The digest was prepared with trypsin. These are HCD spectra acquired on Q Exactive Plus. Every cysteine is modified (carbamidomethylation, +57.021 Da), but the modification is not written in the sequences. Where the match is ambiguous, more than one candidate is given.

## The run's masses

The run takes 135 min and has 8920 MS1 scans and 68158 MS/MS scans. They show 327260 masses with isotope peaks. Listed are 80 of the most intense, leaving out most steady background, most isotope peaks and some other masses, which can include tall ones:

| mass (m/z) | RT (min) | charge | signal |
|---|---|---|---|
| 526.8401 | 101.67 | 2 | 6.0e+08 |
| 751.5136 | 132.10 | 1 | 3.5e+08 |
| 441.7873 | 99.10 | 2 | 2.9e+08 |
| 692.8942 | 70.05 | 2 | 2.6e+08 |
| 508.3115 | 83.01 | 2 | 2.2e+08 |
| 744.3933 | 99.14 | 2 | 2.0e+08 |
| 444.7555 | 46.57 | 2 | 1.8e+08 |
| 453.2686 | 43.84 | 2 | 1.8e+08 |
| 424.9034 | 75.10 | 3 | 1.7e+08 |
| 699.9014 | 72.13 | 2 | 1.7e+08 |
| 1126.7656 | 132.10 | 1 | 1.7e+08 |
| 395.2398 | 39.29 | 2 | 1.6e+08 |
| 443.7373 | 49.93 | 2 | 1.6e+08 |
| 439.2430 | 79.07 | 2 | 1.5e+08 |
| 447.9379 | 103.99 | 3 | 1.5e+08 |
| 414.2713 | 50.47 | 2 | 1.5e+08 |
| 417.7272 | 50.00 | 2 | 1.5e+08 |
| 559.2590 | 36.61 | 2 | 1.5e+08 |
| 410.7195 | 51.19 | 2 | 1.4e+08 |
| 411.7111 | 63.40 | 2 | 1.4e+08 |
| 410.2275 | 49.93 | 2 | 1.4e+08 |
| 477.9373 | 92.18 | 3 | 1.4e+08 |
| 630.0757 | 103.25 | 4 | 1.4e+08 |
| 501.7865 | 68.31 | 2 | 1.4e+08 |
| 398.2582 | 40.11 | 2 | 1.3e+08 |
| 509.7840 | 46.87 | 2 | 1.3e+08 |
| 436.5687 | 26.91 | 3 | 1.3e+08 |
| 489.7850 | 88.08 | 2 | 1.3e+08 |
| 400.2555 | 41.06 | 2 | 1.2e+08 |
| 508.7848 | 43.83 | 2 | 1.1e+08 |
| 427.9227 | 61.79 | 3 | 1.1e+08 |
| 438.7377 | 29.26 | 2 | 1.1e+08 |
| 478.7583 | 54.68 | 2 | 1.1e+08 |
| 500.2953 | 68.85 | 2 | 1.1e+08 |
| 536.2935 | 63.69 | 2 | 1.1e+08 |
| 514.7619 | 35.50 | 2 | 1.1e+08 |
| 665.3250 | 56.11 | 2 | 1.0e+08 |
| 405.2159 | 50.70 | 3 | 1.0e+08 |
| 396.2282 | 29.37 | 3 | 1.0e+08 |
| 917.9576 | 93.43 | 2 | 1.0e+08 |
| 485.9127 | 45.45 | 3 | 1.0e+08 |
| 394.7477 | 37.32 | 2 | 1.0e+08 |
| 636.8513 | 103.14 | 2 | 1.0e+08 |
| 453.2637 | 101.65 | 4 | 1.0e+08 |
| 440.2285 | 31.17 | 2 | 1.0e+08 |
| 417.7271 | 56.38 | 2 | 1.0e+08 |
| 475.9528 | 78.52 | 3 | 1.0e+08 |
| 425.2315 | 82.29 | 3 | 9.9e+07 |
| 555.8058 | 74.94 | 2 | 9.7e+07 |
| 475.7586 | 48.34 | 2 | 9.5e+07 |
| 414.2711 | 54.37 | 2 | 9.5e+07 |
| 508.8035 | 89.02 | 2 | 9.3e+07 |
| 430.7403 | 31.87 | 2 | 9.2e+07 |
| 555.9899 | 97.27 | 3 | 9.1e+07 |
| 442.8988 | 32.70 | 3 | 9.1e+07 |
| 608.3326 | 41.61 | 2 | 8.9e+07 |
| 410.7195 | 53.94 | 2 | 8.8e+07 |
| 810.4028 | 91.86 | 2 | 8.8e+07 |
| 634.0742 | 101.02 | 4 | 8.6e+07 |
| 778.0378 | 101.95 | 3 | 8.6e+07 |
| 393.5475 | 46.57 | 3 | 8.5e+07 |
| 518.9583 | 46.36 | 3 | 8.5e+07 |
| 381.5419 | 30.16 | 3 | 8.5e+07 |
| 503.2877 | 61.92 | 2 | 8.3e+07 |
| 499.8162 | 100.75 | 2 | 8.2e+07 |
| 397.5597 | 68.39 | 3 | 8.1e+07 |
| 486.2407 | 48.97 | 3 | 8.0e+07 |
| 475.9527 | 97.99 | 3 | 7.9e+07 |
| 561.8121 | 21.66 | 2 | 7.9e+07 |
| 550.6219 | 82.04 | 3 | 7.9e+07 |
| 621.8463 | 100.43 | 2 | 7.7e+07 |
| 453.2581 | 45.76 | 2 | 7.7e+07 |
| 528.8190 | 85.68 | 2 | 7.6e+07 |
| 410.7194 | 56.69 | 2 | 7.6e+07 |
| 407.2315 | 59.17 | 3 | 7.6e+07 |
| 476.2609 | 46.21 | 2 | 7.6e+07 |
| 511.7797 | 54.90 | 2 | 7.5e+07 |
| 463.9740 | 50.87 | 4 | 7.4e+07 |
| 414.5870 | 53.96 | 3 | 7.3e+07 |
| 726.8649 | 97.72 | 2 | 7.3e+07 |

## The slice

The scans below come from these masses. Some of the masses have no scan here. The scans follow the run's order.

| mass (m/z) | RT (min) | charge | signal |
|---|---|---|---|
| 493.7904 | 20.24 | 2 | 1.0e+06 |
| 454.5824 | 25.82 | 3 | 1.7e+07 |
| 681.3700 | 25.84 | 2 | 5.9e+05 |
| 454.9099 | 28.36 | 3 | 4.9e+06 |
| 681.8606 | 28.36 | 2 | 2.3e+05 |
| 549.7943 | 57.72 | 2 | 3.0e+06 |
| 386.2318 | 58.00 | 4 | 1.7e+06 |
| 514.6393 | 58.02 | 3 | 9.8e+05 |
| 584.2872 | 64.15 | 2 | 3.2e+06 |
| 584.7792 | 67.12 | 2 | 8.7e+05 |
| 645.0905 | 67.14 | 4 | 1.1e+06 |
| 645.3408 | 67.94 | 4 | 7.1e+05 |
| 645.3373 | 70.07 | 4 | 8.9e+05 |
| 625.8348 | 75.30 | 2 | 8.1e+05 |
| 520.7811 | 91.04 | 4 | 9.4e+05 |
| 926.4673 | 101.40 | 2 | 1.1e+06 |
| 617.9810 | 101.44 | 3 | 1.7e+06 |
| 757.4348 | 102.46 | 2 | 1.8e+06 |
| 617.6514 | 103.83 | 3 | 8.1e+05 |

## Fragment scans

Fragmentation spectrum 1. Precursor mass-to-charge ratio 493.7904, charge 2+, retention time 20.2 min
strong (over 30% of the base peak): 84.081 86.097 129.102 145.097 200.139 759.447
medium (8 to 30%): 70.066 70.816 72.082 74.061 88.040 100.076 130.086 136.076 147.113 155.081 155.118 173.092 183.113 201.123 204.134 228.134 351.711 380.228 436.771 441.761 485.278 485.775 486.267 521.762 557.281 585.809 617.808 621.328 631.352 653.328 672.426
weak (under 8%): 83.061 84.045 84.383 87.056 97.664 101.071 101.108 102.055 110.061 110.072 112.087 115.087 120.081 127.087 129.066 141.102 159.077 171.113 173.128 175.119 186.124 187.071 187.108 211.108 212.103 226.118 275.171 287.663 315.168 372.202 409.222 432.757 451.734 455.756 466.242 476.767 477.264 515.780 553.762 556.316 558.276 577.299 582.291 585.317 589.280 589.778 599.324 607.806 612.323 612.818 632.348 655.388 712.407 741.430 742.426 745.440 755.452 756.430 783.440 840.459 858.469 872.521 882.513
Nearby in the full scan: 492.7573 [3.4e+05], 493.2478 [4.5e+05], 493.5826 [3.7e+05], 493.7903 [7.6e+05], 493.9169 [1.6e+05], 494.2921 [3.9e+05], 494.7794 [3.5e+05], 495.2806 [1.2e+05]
Match: NLSQR(me)VAGK
ID confidence: 60%
Could also be: something unlisted, probability 40%
Interpreted peaks:
147.113  y1 +K
204.134  y2 +G
275.171  y3 +A
672.426  y6 +QR(me)V
759.447  y7 +S
380.228  y7++
872.521  y8 +L
436.771  y8++
228.134  b2 +NL
315.168  b3 +S
712.407  b6 +QR(me)V
783.440  b7 +A
840.459  b8 +G
129.102  y1-H2O
130.086  y1-NH3
186.124  y2-H2O
187.108  y2-NH3
655.388  y6-NH3
741.430  y7-H2O
742.426  y7-NH3
211.108  b2-NH3
87.056  a1
200.139  a2
755.452  a7
485.278  parent-NH3++
72.082  imm(V)
84.045  imm(Q-NH3)
84.081  imm(K-NH3)
86.097  imm(L/I)
101.071  imm(Q)
101.108  imm(K)

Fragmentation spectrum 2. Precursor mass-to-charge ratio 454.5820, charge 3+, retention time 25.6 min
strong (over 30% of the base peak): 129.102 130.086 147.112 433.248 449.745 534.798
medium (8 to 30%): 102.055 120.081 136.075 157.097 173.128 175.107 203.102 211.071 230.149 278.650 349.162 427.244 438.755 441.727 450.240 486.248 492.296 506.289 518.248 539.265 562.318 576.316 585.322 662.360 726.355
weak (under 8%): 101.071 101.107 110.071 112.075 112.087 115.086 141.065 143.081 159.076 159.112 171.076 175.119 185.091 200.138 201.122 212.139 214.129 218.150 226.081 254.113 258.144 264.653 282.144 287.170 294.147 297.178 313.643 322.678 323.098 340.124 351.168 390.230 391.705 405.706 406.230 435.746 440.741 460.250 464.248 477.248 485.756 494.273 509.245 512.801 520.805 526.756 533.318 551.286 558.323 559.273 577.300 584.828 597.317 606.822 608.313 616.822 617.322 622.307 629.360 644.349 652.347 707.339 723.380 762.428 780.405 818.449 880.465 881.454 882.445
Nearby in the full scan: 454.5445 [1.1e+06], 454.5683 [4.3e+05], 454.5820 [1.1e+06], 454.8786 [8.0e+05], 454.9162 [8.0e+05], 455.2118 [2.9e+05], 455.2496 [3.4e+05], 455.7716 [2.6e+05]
Match: RRNELAASIGM(ox)K
ID confidence: 99%
Interpreted peaks:
147.112  y1 +K
294.147  y2 +M(ox)
351.168  y3 +G
464.248  y4 +I
551.286  y5 +S
214.129  b3++ +RRN
278.650  b4++ +E
406.230  b7++ +LAA
449.745  b8++ +S
506.289  b9++ +I
534.798  b10++ +G
608.313  b11++ +M(ox)
129.102  y1-H2O
130.086  y1-NH3
230.149  y2-CH4SO
287.170  y3-CH4SO
558.323  y6-CH4SO
629.360  y7-CH4SO
539.265  b4-NH3
652.347  b5-NH3
723.380  b6-NH3
880.465  b8-H2O
881.454  b8-NH3
440.741  b8-H2O++
433.248  parent-CH4SO+++
258.144  int. SIG
101.107  imm(K)
102.055  imm(E)
112.087  imm(R-NH3)

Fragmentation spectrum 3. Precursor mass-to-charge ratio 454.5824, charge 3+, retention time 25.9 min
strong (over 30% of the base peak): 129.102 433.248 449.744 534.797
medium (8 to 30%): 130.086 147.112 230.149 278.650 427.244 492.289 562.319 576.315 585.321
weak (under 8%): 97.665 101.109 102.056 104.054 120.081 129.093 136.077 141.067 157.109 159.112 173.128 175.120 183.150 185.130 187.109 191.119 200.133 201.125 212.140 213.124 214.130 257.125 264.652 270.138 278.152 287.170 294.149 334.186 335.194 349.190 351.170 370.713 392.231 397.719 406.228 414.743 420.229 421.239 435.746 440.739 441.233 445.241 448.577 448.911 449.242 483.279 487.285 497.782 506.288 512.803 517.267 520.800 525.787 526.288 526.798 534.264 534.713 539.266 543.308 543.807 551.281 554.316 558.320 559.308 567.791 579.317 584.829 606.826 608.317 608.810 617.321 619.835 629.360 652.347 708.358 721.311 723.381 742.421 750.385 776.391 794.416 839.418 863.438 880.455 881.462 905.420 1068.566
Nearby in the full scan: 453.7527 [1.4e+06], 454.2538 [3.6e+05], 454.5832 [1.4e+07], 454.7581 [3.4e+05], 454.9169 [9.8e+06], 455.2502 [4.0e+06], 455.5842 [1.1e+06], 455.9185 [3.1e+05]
Same precursor as scan 2 and at about the same time. The peaks in common include scan 2's b8++, b9++, b10++, b11++, y1, y2, y3 and y5.
Match: RRNELAASIGM(ox)K
ID confidence: 99%
Interpreted peaks:
147.112  y1 +K
294.149  y2 +M(ox)
351.170  y3 +G
551.281  y5 +SI
157.109  b2++ +RR
214.130  b3++ +N
278.650  b4++ +E
335.194  b5++ +L
370.713  b6++ +A
406.228  b7++ +A
449.744  b8++ +S
506.288  b9++ +I
534.797  b10++ +G
608.317  b11++ +M(ox)
129.102  y1-H2O
130.086  y1-NH3
230.149  y2-CH4SO
287.170  y3-CH4SO
487.285  y5-CH4SO
534.264  y5-NH3
629.360  y7-CH4SO
539.266  b4-NH3
270.138  b4-NH3++
652.347  b5-NH3
723.381  b6-NH3
794.416  b7-NH3
397.719  b7-NH3++
881.462  b8-NH3
440.739  b8-H2O++
441.233  b8-NH3++
497.782  b9-NH3++
525.787  b10-H2O++
526.288  b10-NH3++
433.248  parent-CH4SO+++
448.577  parent-H2O+++
448.911  parent-NH3+++
101.109  imm(K)
102.056  imm(E)
104.054  imm(M)

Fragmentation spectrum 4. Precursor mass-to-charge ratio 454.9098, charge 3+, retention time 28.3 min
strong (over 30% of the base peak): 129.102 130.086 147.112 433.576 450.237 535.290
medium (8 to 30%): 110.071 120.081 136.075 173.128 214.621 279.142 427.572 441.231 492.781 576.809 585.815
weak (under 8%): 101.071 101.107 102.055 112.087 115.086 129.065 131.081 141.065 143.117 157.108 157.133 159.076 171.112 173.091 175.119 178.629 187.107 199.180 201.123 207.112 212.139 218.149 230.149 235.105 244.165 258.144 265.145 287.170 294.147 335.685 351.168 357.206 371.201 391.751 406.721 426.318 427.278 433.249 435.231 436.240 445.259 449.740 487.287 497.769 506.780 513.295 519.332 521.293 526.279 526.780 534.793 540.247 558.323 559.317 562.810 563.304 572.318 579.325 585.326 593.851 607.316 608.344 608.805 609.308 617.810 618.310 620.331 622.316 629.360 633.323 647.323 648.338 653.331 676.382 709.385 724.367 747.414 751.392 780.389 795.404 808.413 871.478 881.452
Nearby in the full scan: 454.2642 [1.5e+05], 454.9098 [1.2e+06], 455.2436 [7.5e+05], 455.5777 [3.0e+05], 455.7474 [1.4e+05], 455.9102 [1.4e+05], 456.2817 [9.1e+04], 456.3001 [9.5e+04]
Relative to scan 3, this peptide measures about 0.98 Da heavier. The peaks in common include scan 3's b2++, y1, y2 and y3. Moved by the same mass, divided by the ion's charge: scan 3's b3++ to 214.621, b4++ to 279.142, b5++ to 335.685, b6++ to 371.201, b7++ to 406.721.
Match: RRN(deam)ELAASIGM(ox)K
ID confidence: 99%
Interpreted peaks:
147.112  y1 +K
294.147  y2 +M(ox)
351.168  y3 +G
622.316  y6 +ASI
157.108  b2++ +RR
214.621  b3++ +N(deam)
279.142  b4++ +E
335.685  b5++ +L
371.201  b6++ +A
406.721  b7++ +A
450.237  b8++ +S
506.780  b9++ +I
535.290  b10++ +G
608.805  b11++ +M(ox)
129.102  y1-H2O
130.086  y1-NH3
230.149  y2-CH4SO
287.170  y3-CH4SO
487.287  y5-CH4SO
558.323  y6-CH4SO
629.360  y7-CH4SO
540.247  b4-NH3
653.331  b5-NH3
724.367  b6-NH3
795.404  b7-NH3
881.452  b8-H2O
441.231  b8-H2O++
497.769  b9-H2O++
526.279  b10-H2O++
526.780  b10-NH3++
433.576  parent-CH4SO+++
258.144  int. SIG
101.107  imm(K)
102.055  imm(E)
112.087  imm(R-NH3)
609.308  b11++ iso1

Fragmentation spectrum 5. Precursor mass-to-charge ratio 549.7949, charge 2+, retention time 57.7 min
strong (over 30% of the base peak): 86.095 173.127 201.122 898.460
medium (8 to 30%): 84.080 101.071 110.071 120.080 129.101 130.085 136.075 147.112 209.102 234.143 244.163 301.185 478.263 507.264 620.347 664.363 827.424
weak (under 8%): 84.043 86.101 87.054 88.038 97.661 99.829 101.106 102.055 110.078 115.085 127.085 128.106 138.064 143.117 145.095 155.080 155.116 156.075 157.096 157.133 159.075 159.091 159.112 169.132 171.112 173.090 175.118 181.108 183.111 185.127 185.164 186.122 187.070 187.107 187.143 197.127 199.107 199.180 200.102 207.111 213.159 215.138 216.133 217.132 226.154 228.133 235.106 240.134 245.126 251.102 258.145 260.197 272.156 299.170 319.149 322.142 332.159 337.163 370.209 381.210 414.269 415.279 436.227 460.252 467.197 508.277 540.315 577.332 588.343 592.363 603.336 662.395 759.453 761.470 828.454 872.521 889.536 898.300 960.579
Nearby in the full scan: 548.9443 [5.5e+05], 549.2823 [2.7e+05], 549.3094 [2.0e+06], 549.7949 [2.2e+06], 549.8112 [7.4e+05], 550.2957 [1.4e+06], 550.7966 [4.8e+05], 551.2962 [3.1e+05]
Match: TVAYSYLGPK
ID confidence: 99%
Interpreted peaks:
147.112  y1 +K
244.163  y2 +P
301.185  y3 +G
414.269  y4 +L
577.332  y5 +Y
664.363  y6 +S
827.424  y7 +Y
898.460  y8 +A
201.122  b2 +TV
272.156  b3 +A
129.101  y1-H2O
130.085  y1-NH3
226.154  y2-H2O
183.111  b2-H2O
173.127  a2
127.085  int. GP-CO
143.117  int. VA-CO
155.080  int. GP
171.112  int. VA
207.111  int. AY-CO
235.106  int. AY
251.102  int. YS
84.080  imm(K-NH3)
86.095  imm(L/I)
101.106  imm(K)
136.075  imm(Y)
Probably co-isolated: HAQVAIPFSK [z=2] - b2 209.102, y2 234.143, y3 381.210, b4 436.227, y4 478.263, b5 507.264, b6 620.347

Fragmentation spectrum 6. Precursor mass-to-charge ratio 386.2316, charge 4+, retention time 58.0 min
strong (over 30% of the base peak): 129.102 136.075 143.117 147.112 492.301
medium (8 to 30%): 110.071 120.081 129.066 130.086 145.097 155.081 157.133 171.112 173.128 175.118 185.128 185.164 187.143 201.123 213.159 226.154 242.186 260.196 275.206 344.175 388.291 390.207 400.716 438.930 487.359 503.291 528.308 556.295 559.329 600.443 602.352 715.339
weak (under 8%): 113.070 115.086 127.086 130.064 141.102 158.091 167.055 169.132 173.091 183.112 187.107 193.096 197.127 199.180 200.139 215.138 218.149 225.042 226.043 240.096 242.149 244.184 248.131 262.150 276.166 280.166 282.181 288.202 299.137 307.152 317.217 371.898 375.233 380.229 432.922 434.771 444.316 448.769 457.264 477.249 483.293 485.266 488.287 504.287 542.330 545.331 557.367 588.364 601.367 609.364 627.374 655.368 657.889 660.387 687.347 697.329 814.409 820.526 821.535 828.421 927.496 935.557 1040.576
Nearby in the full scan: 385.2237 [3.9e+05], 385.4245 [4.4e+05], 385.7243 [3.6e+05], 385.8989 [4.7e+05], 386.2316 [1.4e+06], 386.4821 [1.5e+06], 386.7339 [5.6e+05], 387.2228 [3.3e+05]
Match: GAVPGPKN(deam)GYLVIKK
ID confidence: 98%
Interpreted peaks:
147.112  y1 +K
275.206  y2 +K
388.291  y3 +I
487.359  y4 +V
244.184  y4++
600.443  y5 +L
820.526  y7 +GY
935.557  y8 +N(deam)
609.364  y11++ +GPK
657.889  y12++ +P
438.930  y12+++
129.066  b2 +GA
390.207  b9++
129.102  y1-H2O
130.086  y1-NH3
200.139  a3
380.229  int. PGPK
136.075  imm(Y)
821.535  y7 iso1

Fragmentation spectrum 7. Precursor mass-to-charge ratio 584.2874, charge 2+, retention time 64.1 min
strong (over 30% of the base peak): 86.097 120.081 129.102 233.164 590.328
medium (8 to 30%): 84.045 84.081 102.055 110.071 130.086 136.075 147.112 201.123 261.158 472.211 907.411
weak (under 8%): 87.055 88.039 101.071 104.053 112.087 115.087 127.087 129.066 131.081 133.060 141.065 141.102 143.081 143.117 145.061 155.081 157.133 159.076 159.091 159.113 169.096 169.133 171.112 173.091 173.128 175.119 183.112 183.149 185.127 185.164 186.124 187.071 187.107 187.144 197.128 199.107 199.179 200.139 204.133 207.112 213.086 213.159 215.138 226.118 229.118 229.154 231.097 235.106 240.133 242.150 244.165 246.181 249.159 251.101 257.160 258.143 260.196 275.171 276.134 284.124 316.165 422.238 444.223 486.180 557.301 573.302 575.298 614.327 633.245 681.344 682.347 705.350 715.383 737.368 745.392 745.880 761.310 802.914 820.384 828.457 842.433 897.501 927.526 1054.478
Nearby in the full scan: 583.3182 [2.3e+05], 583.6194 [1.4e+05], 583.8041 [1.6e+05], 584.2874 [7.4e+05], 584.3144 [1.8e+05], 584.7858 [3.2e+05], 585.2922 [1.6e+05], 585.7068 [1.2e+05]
Match: LFSDDPAFQK
ID confidence: 99%
Interpreted peaks:
147.112  y1 +K
275.171  y2 +Q
422.238  y3 +F
590.328  y5 +PA
705.350  y6 +D
820.384  y7 +D
907.411  y8 +S
1054.478  y9 +F
261.158  b2 +LF
129.102  y1-H2O
130.086  y1-NH3
257.160  y2-H2O
258.143  y2-NH3
573.302  y5-NH3
233.164  a2
141.102  int. PA-CO
169.096  int. PA
207.112  int. FS-CO
213.086  int. DP
235.106  int. FS
276.134  int. FQ
284.124  int. DPA
316.165  int. PAF
444.223  int. PAFQ
84.045  imm(Q-NH3)
84.081  imm(K-NH3)
86.097  imm(L/I)
88.039  imm(D)
101.071  imm(Q)
120.081  imm(F)

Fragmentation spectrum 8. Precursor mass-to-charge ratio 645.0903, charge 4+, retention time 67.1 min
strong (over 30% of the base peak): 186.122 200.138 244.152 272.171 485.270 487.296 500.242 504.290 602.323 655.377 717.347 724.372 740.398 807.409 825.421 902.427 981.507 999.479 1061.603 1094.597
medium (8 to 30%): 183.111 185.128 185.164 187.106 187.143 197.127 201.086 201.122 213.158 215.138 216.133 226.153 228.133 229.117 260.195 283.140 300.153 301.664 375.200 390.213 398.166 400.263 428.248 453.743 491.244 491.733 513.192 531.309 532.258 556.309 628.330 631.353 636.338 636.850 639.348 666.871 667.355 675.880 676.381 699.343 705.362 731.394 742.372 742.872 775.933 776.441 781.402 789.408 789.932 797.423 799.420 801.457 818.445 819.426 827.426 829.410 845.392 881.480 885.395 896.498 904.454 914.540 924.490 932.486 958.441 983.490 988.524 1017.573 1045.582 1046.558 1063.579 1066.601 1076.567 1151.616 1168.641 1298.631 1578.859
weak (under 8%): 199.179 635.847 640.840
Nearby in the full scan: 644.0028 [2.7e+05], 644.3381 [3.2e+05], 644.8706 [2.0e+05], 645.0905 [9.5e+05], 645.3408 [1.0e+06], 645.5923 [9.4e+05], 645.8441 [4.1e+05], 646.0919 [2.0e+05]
Match: RTFVYGTVGIGKAEVPGQDN(deam)SKPR
ID confidence: 99%
Interpreted peaks:
272.171  y2 +PR
400.263  y3 +K
487.296  y4 +S
244.152  y4++
602.323  y5 +N(deam)
301.664  y5++
717.347  y6 +D
902.427  y8 +GQ
999.479  y9 +P
500.242  y9++
1298.631  y12 +AEV
742.372  y14++ +GK
827.426  y16++ +GI
504.290  b4
667.355  b5 +Y
724.372  b6 +G
825.421  b7 +T
924.490  b8 +V
981.507  b9 +G
1094.597  b10 +I
1151.616  b11 +G
675.880  b13++ +KA
740.398  b14++ +E
1578.859  b15 +V
789.932  b15++
988.524  b19++
699.343  y6-H2O
885.395  y8-NH3
491.244  y9-H2O++
491.733  y9-NH3++
807.409  b7-H2O
453.743  b8-H2O++
631.353  b12-H2O++
666.871  b13-H2O++
731.394  b14-H2O++
797.423  a7
896.498  a8
1066.601  a10
640.840  parent-NH3++++
183.111  int. TV-H2O
186.122  int. GK
197.127  int. VP
200.138  int. KA
201.086  int. AE
201.122  int. TV
216.133  int. SK
226.153  int. KP
228.133  int. GIG
229.117  int. EV
283.140  int. PGQ
300.153  int. AEV
398.166  int. PGQD
428.248  int. KAEV
513.192  int. PGQDN(deam)
676.381  b13++ iso1
742.872  y14++ iso1

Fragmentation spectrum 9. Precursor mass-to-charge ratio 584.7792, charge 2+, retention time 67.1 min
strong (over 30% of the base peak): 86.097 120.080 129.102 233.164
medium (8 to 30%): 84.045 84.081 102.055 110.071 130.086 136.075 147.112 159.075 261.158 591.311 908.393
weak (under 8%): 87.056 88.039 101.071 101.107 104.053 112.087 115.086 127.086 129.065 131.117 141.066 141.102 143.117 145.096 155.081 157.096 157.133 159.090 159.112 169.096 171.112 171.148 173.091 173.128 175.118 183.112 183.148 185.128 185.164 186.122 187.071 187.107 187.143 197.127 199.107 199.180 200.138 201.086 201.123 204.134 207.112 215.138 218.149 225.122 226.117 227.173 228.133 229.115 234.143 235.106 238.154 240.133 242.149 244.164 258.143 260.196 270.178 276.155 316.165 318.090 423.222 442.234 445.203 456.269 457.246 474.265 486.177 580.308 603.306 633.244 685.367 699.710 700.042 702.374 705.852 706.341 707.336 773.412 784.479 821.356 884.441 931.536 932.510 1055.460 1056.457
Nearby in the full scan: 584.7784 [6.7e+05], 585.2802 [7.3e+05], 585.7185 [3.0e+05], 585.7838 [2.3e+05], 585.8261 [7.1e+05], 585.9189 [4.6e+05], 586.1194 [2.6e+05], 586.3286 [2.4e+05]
Relative to scan 7, the neutral mass is about 0.98 Da heavier. The peaks in common include that scan's b2 and y1. Shifted by that mass: that scan's y2 to 276.155, y3 to 423.222, y5 to 591.311, y6 to 706.341, y7 to 821.356.
Match: LFSDDPAFQ(deam)K
ID confidence: 99%
Interpreted peaks:
147.112  y1 +K
276.155  y2 +Q(deam)
423.222  y3 +F
591.311  y5 +PA
706.341  y6 +D
821.356  y7 +D
908.393  y8 +S
1055.460  y9 +F
261.158  b2 +LF
129.102  y1-H2O
130.086  y1-NH3
258.143  y2-H2O
445.203  b4-H2O
233.164  a2
141.102  int. PA-CO
169.096  int. PA
207.112  int. FS-CO
235.106  int. FS
316.165  int. PAF
318.090  int. SDD
84.081  imm(K-NH3)
86.097  imm(L/I)
88.039  imm(D)
101.107  imm(K)
120.080  imm(F)
1056.457  y9 iso1

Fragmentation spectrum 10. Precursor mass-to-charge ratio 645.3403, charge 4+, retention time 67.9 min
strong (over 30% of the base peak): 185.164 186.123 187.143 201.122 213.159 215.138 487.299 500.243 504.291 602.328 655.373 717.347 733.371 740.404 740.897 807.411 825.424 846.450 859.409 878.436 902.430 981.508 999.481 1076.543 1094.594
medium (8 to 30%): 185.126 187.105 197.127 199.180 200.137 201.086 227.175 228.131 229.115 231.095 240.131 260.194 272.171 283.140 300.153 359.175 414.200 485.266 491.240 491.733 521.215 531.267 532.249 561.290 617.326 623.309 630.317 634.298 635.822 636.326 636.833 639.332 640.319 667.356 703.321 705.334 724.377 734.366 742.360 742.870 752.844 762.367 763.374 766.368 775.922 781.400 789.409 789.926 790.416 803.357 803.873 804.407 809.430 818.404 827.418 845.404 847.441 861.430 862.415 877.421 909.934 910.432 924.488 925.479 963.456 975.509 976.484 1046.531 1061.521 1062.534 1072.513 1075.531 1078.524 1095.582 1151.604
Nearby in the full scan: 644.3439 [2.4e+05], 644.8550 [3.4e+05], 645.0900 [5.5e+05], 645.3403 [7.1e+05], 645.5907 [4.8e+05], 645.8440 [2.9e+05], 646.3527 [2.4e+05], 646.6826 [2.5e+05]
Match: RTFVYGTVGIGKAEVPGQDN(deam)SKPR selected as M+1
ID confidence: 90%
Interpreted peaks:
272.171  y2 +PR
487.299  y4 +SK
602.328  y5 +N(deam)
717.347  y6 +D
359.175  y6++
845.404  y7 +Q
902.430  y8 +G
999.481  y9 +P
500.243  y9++
827.418  y16++
504.291  b4
667.356  b5 +Y
724.377  b6 +G
825.424  b7 +T
924.488  b8 +V
981.508  b9 +G
1094.594  b10 +I
1151.604  b11 +G
740.404  b14++ +KAE
789.926  b15++ +V
414.200  y7-H2O++
491.240  y9-H2O++
491.733  y9-NH3++
733.371  y14-H2O++
790.416  y15-NH3++
807.411  b7-H2O
228.131  int. GIG
283.140  int. PGQ
300.153  int. AEV

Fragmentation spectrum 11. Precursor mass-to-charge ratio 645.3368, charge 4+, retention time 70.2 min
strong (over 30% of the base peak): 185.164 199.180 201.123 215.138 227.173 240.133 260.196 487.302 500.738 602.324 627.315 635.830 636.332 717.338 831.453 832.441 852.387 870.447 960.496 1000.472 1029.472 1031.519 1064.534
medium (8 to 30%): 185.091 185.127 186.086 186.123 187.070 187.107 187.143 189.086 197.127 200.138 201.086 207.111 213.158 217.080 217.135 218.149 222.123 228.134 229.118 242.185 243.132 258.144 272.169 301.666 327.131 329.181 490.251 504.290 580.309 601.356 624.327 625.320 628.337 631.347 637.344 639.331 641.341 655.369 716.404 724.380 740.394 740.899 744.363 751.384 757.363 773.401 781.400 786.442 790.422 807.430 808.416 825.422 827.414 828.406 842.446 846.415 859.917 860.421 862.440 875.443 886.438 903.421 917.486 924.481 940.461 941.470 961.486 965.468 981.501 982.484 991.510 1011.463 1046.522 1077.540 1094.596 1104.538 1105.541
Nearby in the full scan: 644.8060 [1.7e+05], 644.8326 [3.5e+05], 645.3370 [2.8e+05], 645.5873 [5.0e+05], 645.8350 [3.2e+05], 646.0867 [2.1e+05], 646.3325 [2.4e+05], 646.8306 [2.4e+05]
Against scan 8, the neutral mass is about 0.99 Da heavier. Shared peaks include scan 8's b8, b9, b10, b14++, y2, y4, y5 and y5++. Shifted by that mass, divided by the ion's charge: that scan's y8 to 903.421, y9 to 1000.472, y9++ to 500.738.
Match: RTFVYGTVGIGKAEVPGQ(deam)DN(deam)SKPR
ID confidence: 95%
Interpreted peaks:
272.169  y2 +PR
487.302  y4 +SK
602.324  y5 +N(deam)
301.666  y5++
903.421  y8 +GQ(deam)D
1000.472  y9 +P
500.738  y9++
504.290  b4
724.380  b6 +YG
825.422  b7 +T
924.481  b8 +V
981.501  b9 +G
1094.596  b10 +I
740.394  b14++
1046.522  b20++
790.422  y15-H2O++
807.430  b7-H2O
631.347  b12-H2O++
740.899  b14++ iso1

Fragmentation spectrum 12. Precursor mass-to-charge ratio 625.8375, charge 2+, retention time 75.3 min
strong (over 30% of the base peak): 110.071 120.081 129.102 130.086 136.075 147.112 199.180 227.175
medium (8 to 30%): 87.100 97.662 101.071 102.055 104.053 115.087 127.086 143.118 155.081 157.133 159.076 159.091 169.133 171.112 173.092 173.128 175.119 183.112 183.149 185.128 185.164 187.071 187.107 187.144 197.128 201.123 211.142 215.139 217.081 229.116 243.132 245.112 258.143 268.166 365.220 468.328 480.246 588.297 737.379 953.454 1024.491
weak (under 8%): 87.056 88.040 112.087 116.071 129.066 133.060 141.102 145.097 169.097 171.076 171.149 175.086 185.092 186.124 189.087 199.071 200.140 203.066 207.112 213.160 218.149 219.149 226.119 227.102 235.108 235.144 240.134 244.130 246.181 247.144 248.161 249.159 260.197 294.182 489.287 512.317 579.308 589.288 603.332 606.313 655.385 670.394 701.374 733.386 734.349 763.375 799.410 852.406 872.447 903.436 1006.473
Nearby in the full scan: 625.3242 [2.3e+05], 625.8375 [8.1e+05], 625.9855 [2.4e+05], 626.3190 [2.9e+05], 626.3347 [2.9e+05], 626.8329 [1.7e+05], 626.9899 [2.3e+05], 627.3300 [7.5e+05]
Match: IIATDSAVN(deam)AFK
ID confidence: 99%
Interpreted peaks:
147.112  y1 +K
294.182  y2 +F
365.220  y3 +A
480.246  y4 +N(deam)
579.308  y5 +V
737.379  y7 +SA
852.406  y8 +D
953.454  y9 +T
1024.491  y10 +A
227.175  b2 +II
129.102  y1-H2O
130.086  y1-NH3
1006.473  y10-H2O
199.180  a2
240.134  int. SAV-H2O
258.143  int. SAV
88.040  imm(D)
120.081  imm(F)

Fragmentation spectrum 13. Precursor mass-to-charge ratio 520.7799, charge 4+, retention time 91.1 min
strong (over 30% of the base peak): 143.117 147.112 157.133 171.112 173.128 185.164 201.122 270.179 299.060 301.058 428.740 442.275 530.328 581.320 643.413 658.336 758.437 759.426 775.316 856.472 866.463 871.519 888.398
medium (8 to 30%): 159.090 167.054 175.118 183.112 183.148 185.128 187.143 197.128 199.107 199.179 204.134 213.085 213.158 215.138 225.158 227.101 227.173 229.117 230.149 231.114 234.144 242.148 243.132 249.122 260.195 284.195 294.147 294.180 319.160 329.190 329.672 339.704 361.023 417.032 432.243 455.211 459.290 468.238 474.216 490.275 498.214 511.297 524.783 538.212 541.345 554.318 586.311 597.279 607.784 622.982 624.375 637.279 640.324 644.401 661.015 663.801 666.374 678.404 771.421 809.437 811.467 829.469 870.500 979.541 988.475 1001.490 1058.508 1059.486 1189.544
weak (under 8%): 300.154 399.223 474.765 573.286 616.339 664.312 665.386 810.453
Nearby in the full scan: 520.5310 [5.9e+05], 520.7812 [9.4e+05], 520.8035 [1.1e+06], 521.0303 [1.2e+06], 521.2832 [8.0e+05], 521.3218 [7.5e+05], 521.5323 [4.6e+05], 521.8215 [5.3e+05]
Match: unknown

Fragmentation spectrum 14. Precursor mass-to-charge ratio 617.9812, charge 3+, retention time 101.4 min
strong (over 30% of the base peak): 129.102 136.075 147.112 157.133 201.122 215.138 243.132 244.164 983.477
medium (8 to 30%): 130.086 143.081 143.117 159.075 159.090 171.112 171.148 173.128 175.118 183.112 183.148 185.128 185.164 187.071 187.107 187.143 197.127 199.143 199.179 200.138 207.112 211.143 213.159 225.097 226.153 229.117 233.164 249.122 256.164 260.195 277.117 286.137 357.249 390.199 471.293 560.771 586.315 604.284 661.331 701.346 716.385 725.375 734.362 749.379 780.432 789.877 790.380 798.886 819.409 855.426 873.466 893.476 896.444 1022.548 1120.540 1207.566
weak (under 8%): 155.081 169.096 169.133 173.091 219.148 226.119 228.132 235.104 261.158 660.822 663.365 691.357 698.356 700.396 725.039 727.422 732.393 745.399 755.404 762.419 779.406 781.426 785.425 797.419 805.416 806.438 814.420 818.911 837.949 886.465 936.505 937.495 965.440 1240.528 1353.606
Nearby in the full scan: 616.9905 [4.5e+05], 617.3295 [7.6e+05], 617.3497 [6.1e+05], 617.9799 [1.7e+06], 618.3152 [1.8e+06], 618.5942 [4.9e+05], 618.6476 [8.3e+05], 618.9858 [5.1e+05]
Match: AAIEFLSHSFYN(deam)NLPK
ID confidence: 95%
Could also be: AAIEFLSHSFYNN(deam)LPK, probability 5%
The fragments leave the site open.
Interpreted peaks, assuming the first:
147.112  y1 +K
244.164  y2 +P
357.249  y3 +L
471.293  y4 +N
586.315  y5 +N(deam)
749.379  y6 +Y
896.444  y7 +F
983.477  y8 +S
1120.540  y9 +H
560.771  y9++
1207.566  y10 +S
604.284  y10++
660.822  y11++ +L
734.362  y12++ +F
798.886  y13++ +E
855.426  y14++ +I
143.081  b2 +AA
256.164  b3 +I
732.393  b7
129.102  y1-H2O
130.086  y1-NH3
226.153  y2-H2O
789.877  y13-H2O++
390.199  int. IEF
136.075  imm(Y)
790.380  y13-H2O++ iso1

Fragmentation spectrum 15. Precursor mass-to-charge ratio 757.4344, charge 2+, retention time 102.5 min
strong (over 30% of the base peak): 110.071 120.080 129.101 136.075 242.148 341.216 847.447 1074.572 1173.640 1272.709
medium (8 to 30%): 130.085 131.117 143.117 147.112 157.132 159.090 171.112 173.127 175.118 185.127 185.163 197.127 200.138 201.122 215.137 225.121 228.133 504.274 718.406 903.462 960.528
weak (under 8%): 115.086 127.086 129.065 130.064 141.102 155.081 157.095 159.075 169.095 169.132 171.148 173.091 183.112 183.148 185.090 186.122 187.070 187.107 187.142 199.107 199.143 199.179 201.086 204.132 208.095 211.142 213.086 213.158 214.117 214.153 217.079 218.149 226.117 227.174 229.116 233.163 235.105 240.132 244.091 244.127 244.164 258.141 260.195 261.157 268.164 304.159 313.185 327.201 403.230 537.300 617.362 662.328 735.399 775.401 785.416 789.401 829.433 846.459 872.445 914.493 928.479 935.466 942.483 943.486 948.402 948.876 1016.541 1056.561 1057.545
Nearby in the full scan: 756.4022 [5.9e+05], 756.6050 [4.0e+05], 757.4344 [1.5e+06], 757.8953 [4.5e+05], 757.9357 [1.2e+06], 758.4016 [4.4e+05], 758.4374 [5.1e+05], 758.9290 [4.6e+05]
Match: LQVVNLETLTVER
ID confidence: 99%
Interpreted peaks:
175.118  y1 +R
304.159  y2 +E
403.230  y3 +V
504.274  y4 +T
617.362  y5 +L
718.406  y6 +T
847.447  y7 +E
960.528  y8 +L
1074.572  y9 +N
1173.640  y10 +V
1272.709  y11 +V
242.148  b2 +LQ
341.216  b3 +V
829.433  y7-H2O
1056.561  y9-H2O
1057.545  y9-NH3
225.121  b2-NH3
537.300  b5-NH3
214.153  a2
313.185  int. VVN
327.201  int. QVV

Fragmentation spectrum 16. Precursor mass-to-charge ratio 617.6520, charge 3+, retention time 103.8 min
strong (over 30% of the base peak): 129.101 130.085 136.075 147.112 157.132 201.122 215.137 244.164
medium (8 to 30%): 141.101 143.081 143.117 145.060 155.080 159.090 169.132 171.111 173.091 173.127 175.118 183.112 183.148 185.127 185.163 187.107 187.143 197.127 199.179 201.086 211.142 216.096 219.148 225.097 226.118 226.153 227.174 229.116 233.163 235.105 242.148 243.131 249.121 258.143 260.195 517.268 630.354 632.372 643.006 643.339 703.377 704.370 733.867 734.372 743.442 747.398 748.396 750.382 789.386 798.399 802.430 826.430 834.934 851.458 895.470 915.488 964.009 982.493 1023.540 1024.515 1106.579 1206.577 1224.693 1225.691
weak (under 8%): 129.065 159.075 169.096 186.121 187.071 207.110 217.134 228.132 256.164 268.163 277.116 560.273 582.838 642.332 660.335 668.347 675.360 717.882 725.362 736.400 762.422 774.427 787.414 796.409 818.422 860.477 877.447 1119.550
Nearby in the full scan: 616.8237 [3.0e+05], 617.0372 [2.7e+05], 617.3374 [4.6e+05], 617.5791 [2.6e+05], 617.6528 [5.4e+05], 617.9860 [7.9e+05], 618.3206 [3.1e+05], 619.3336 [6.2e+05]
Relative to scan 14, the neutral mass is about 0.99 Da lighter. Recurring here: that scan's b2, b3, y1 and y2. Moved by the same mass, divided by the ion's charge: that scan's y6 to 748.396, y7 to 895.470, y8 to 982.493, y9 to 1119.550, y9++ to 560.273.
Match: AAIEFLSHSFYNNLPK
ID confidence: 99%
Interpreted peaks:
147.112  y1 +K
244.164  y2 +P
748.396  y6
895.470  y7 +F
982.493  y8 +S
1119.550  y9 +H
560.273  y9++
1206.577  y10 +S
660.335  y11++ +L
733.867  y12++ +F
798.399  y13++ +E
143.081  b2 +AA
256.164  b3 +I
129.101  y1-H2O
130.085  y1-NH3
226.153  y2-H2O
725.362  y12-NH3++
789.386  y13-H2O++
136.075  imm(Y)
734.372  y12++ iso1

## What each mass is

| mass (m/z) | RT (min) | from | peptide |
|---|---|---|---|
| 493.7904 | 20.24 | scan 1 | NLSQR(me)VAGK (uncertain) |
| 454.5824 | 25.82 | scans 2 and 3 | RRNELAASIGM(ox)K |
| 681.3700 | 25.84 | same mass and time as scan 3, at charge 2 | RRNELAASIGM(ox)K |
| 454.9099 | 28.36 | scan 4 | RRN(deam)ELAASIGM(ox)K |
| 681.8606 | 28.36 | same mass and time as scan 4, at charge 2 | RRN(deam)ELAASIGM(ox)K |
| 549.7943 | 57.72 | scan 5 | TVAYSYLGPK |
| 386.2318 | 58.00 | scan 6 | GAVPGPKN(deam)GYLVIKK |
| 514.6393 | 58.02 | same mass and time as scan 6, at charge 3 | GAVPGPKN(deam)GYLVIKK |
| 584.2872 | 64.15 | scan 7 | LFSDDPAFQK |
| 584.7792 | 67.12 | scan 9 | LFSDDPAFQ(deam)K |
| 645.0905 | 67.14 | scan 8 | RTFVYGTVGIGKAEVPGQDN(deam)SKPR |
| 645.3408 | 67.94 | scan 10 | RTFVYGTVGIGKAEVPGQDN(deam)SKPR selected as M+1 |
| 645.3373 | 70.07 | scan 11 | RTFVYGTVGIGKAEVPGQ(deam)DN(deam)SKPR |
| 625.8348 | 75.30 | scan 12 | IIATDSAVN(deam)AFK |
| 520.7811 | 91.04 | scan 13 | unassigned |
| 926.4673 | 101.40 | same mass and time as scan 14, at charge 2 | AAIEFLSHSFYN(deam)NLPK (site uncertain) |
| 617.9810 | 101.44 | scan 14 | AAIEFLSHSFYN(deam)NLPK (site uncertain) |
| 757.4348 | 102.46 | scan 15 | LQVVNLETLTVER |
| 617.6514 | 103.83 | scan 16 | AAIEFLSHSFYNNLPK |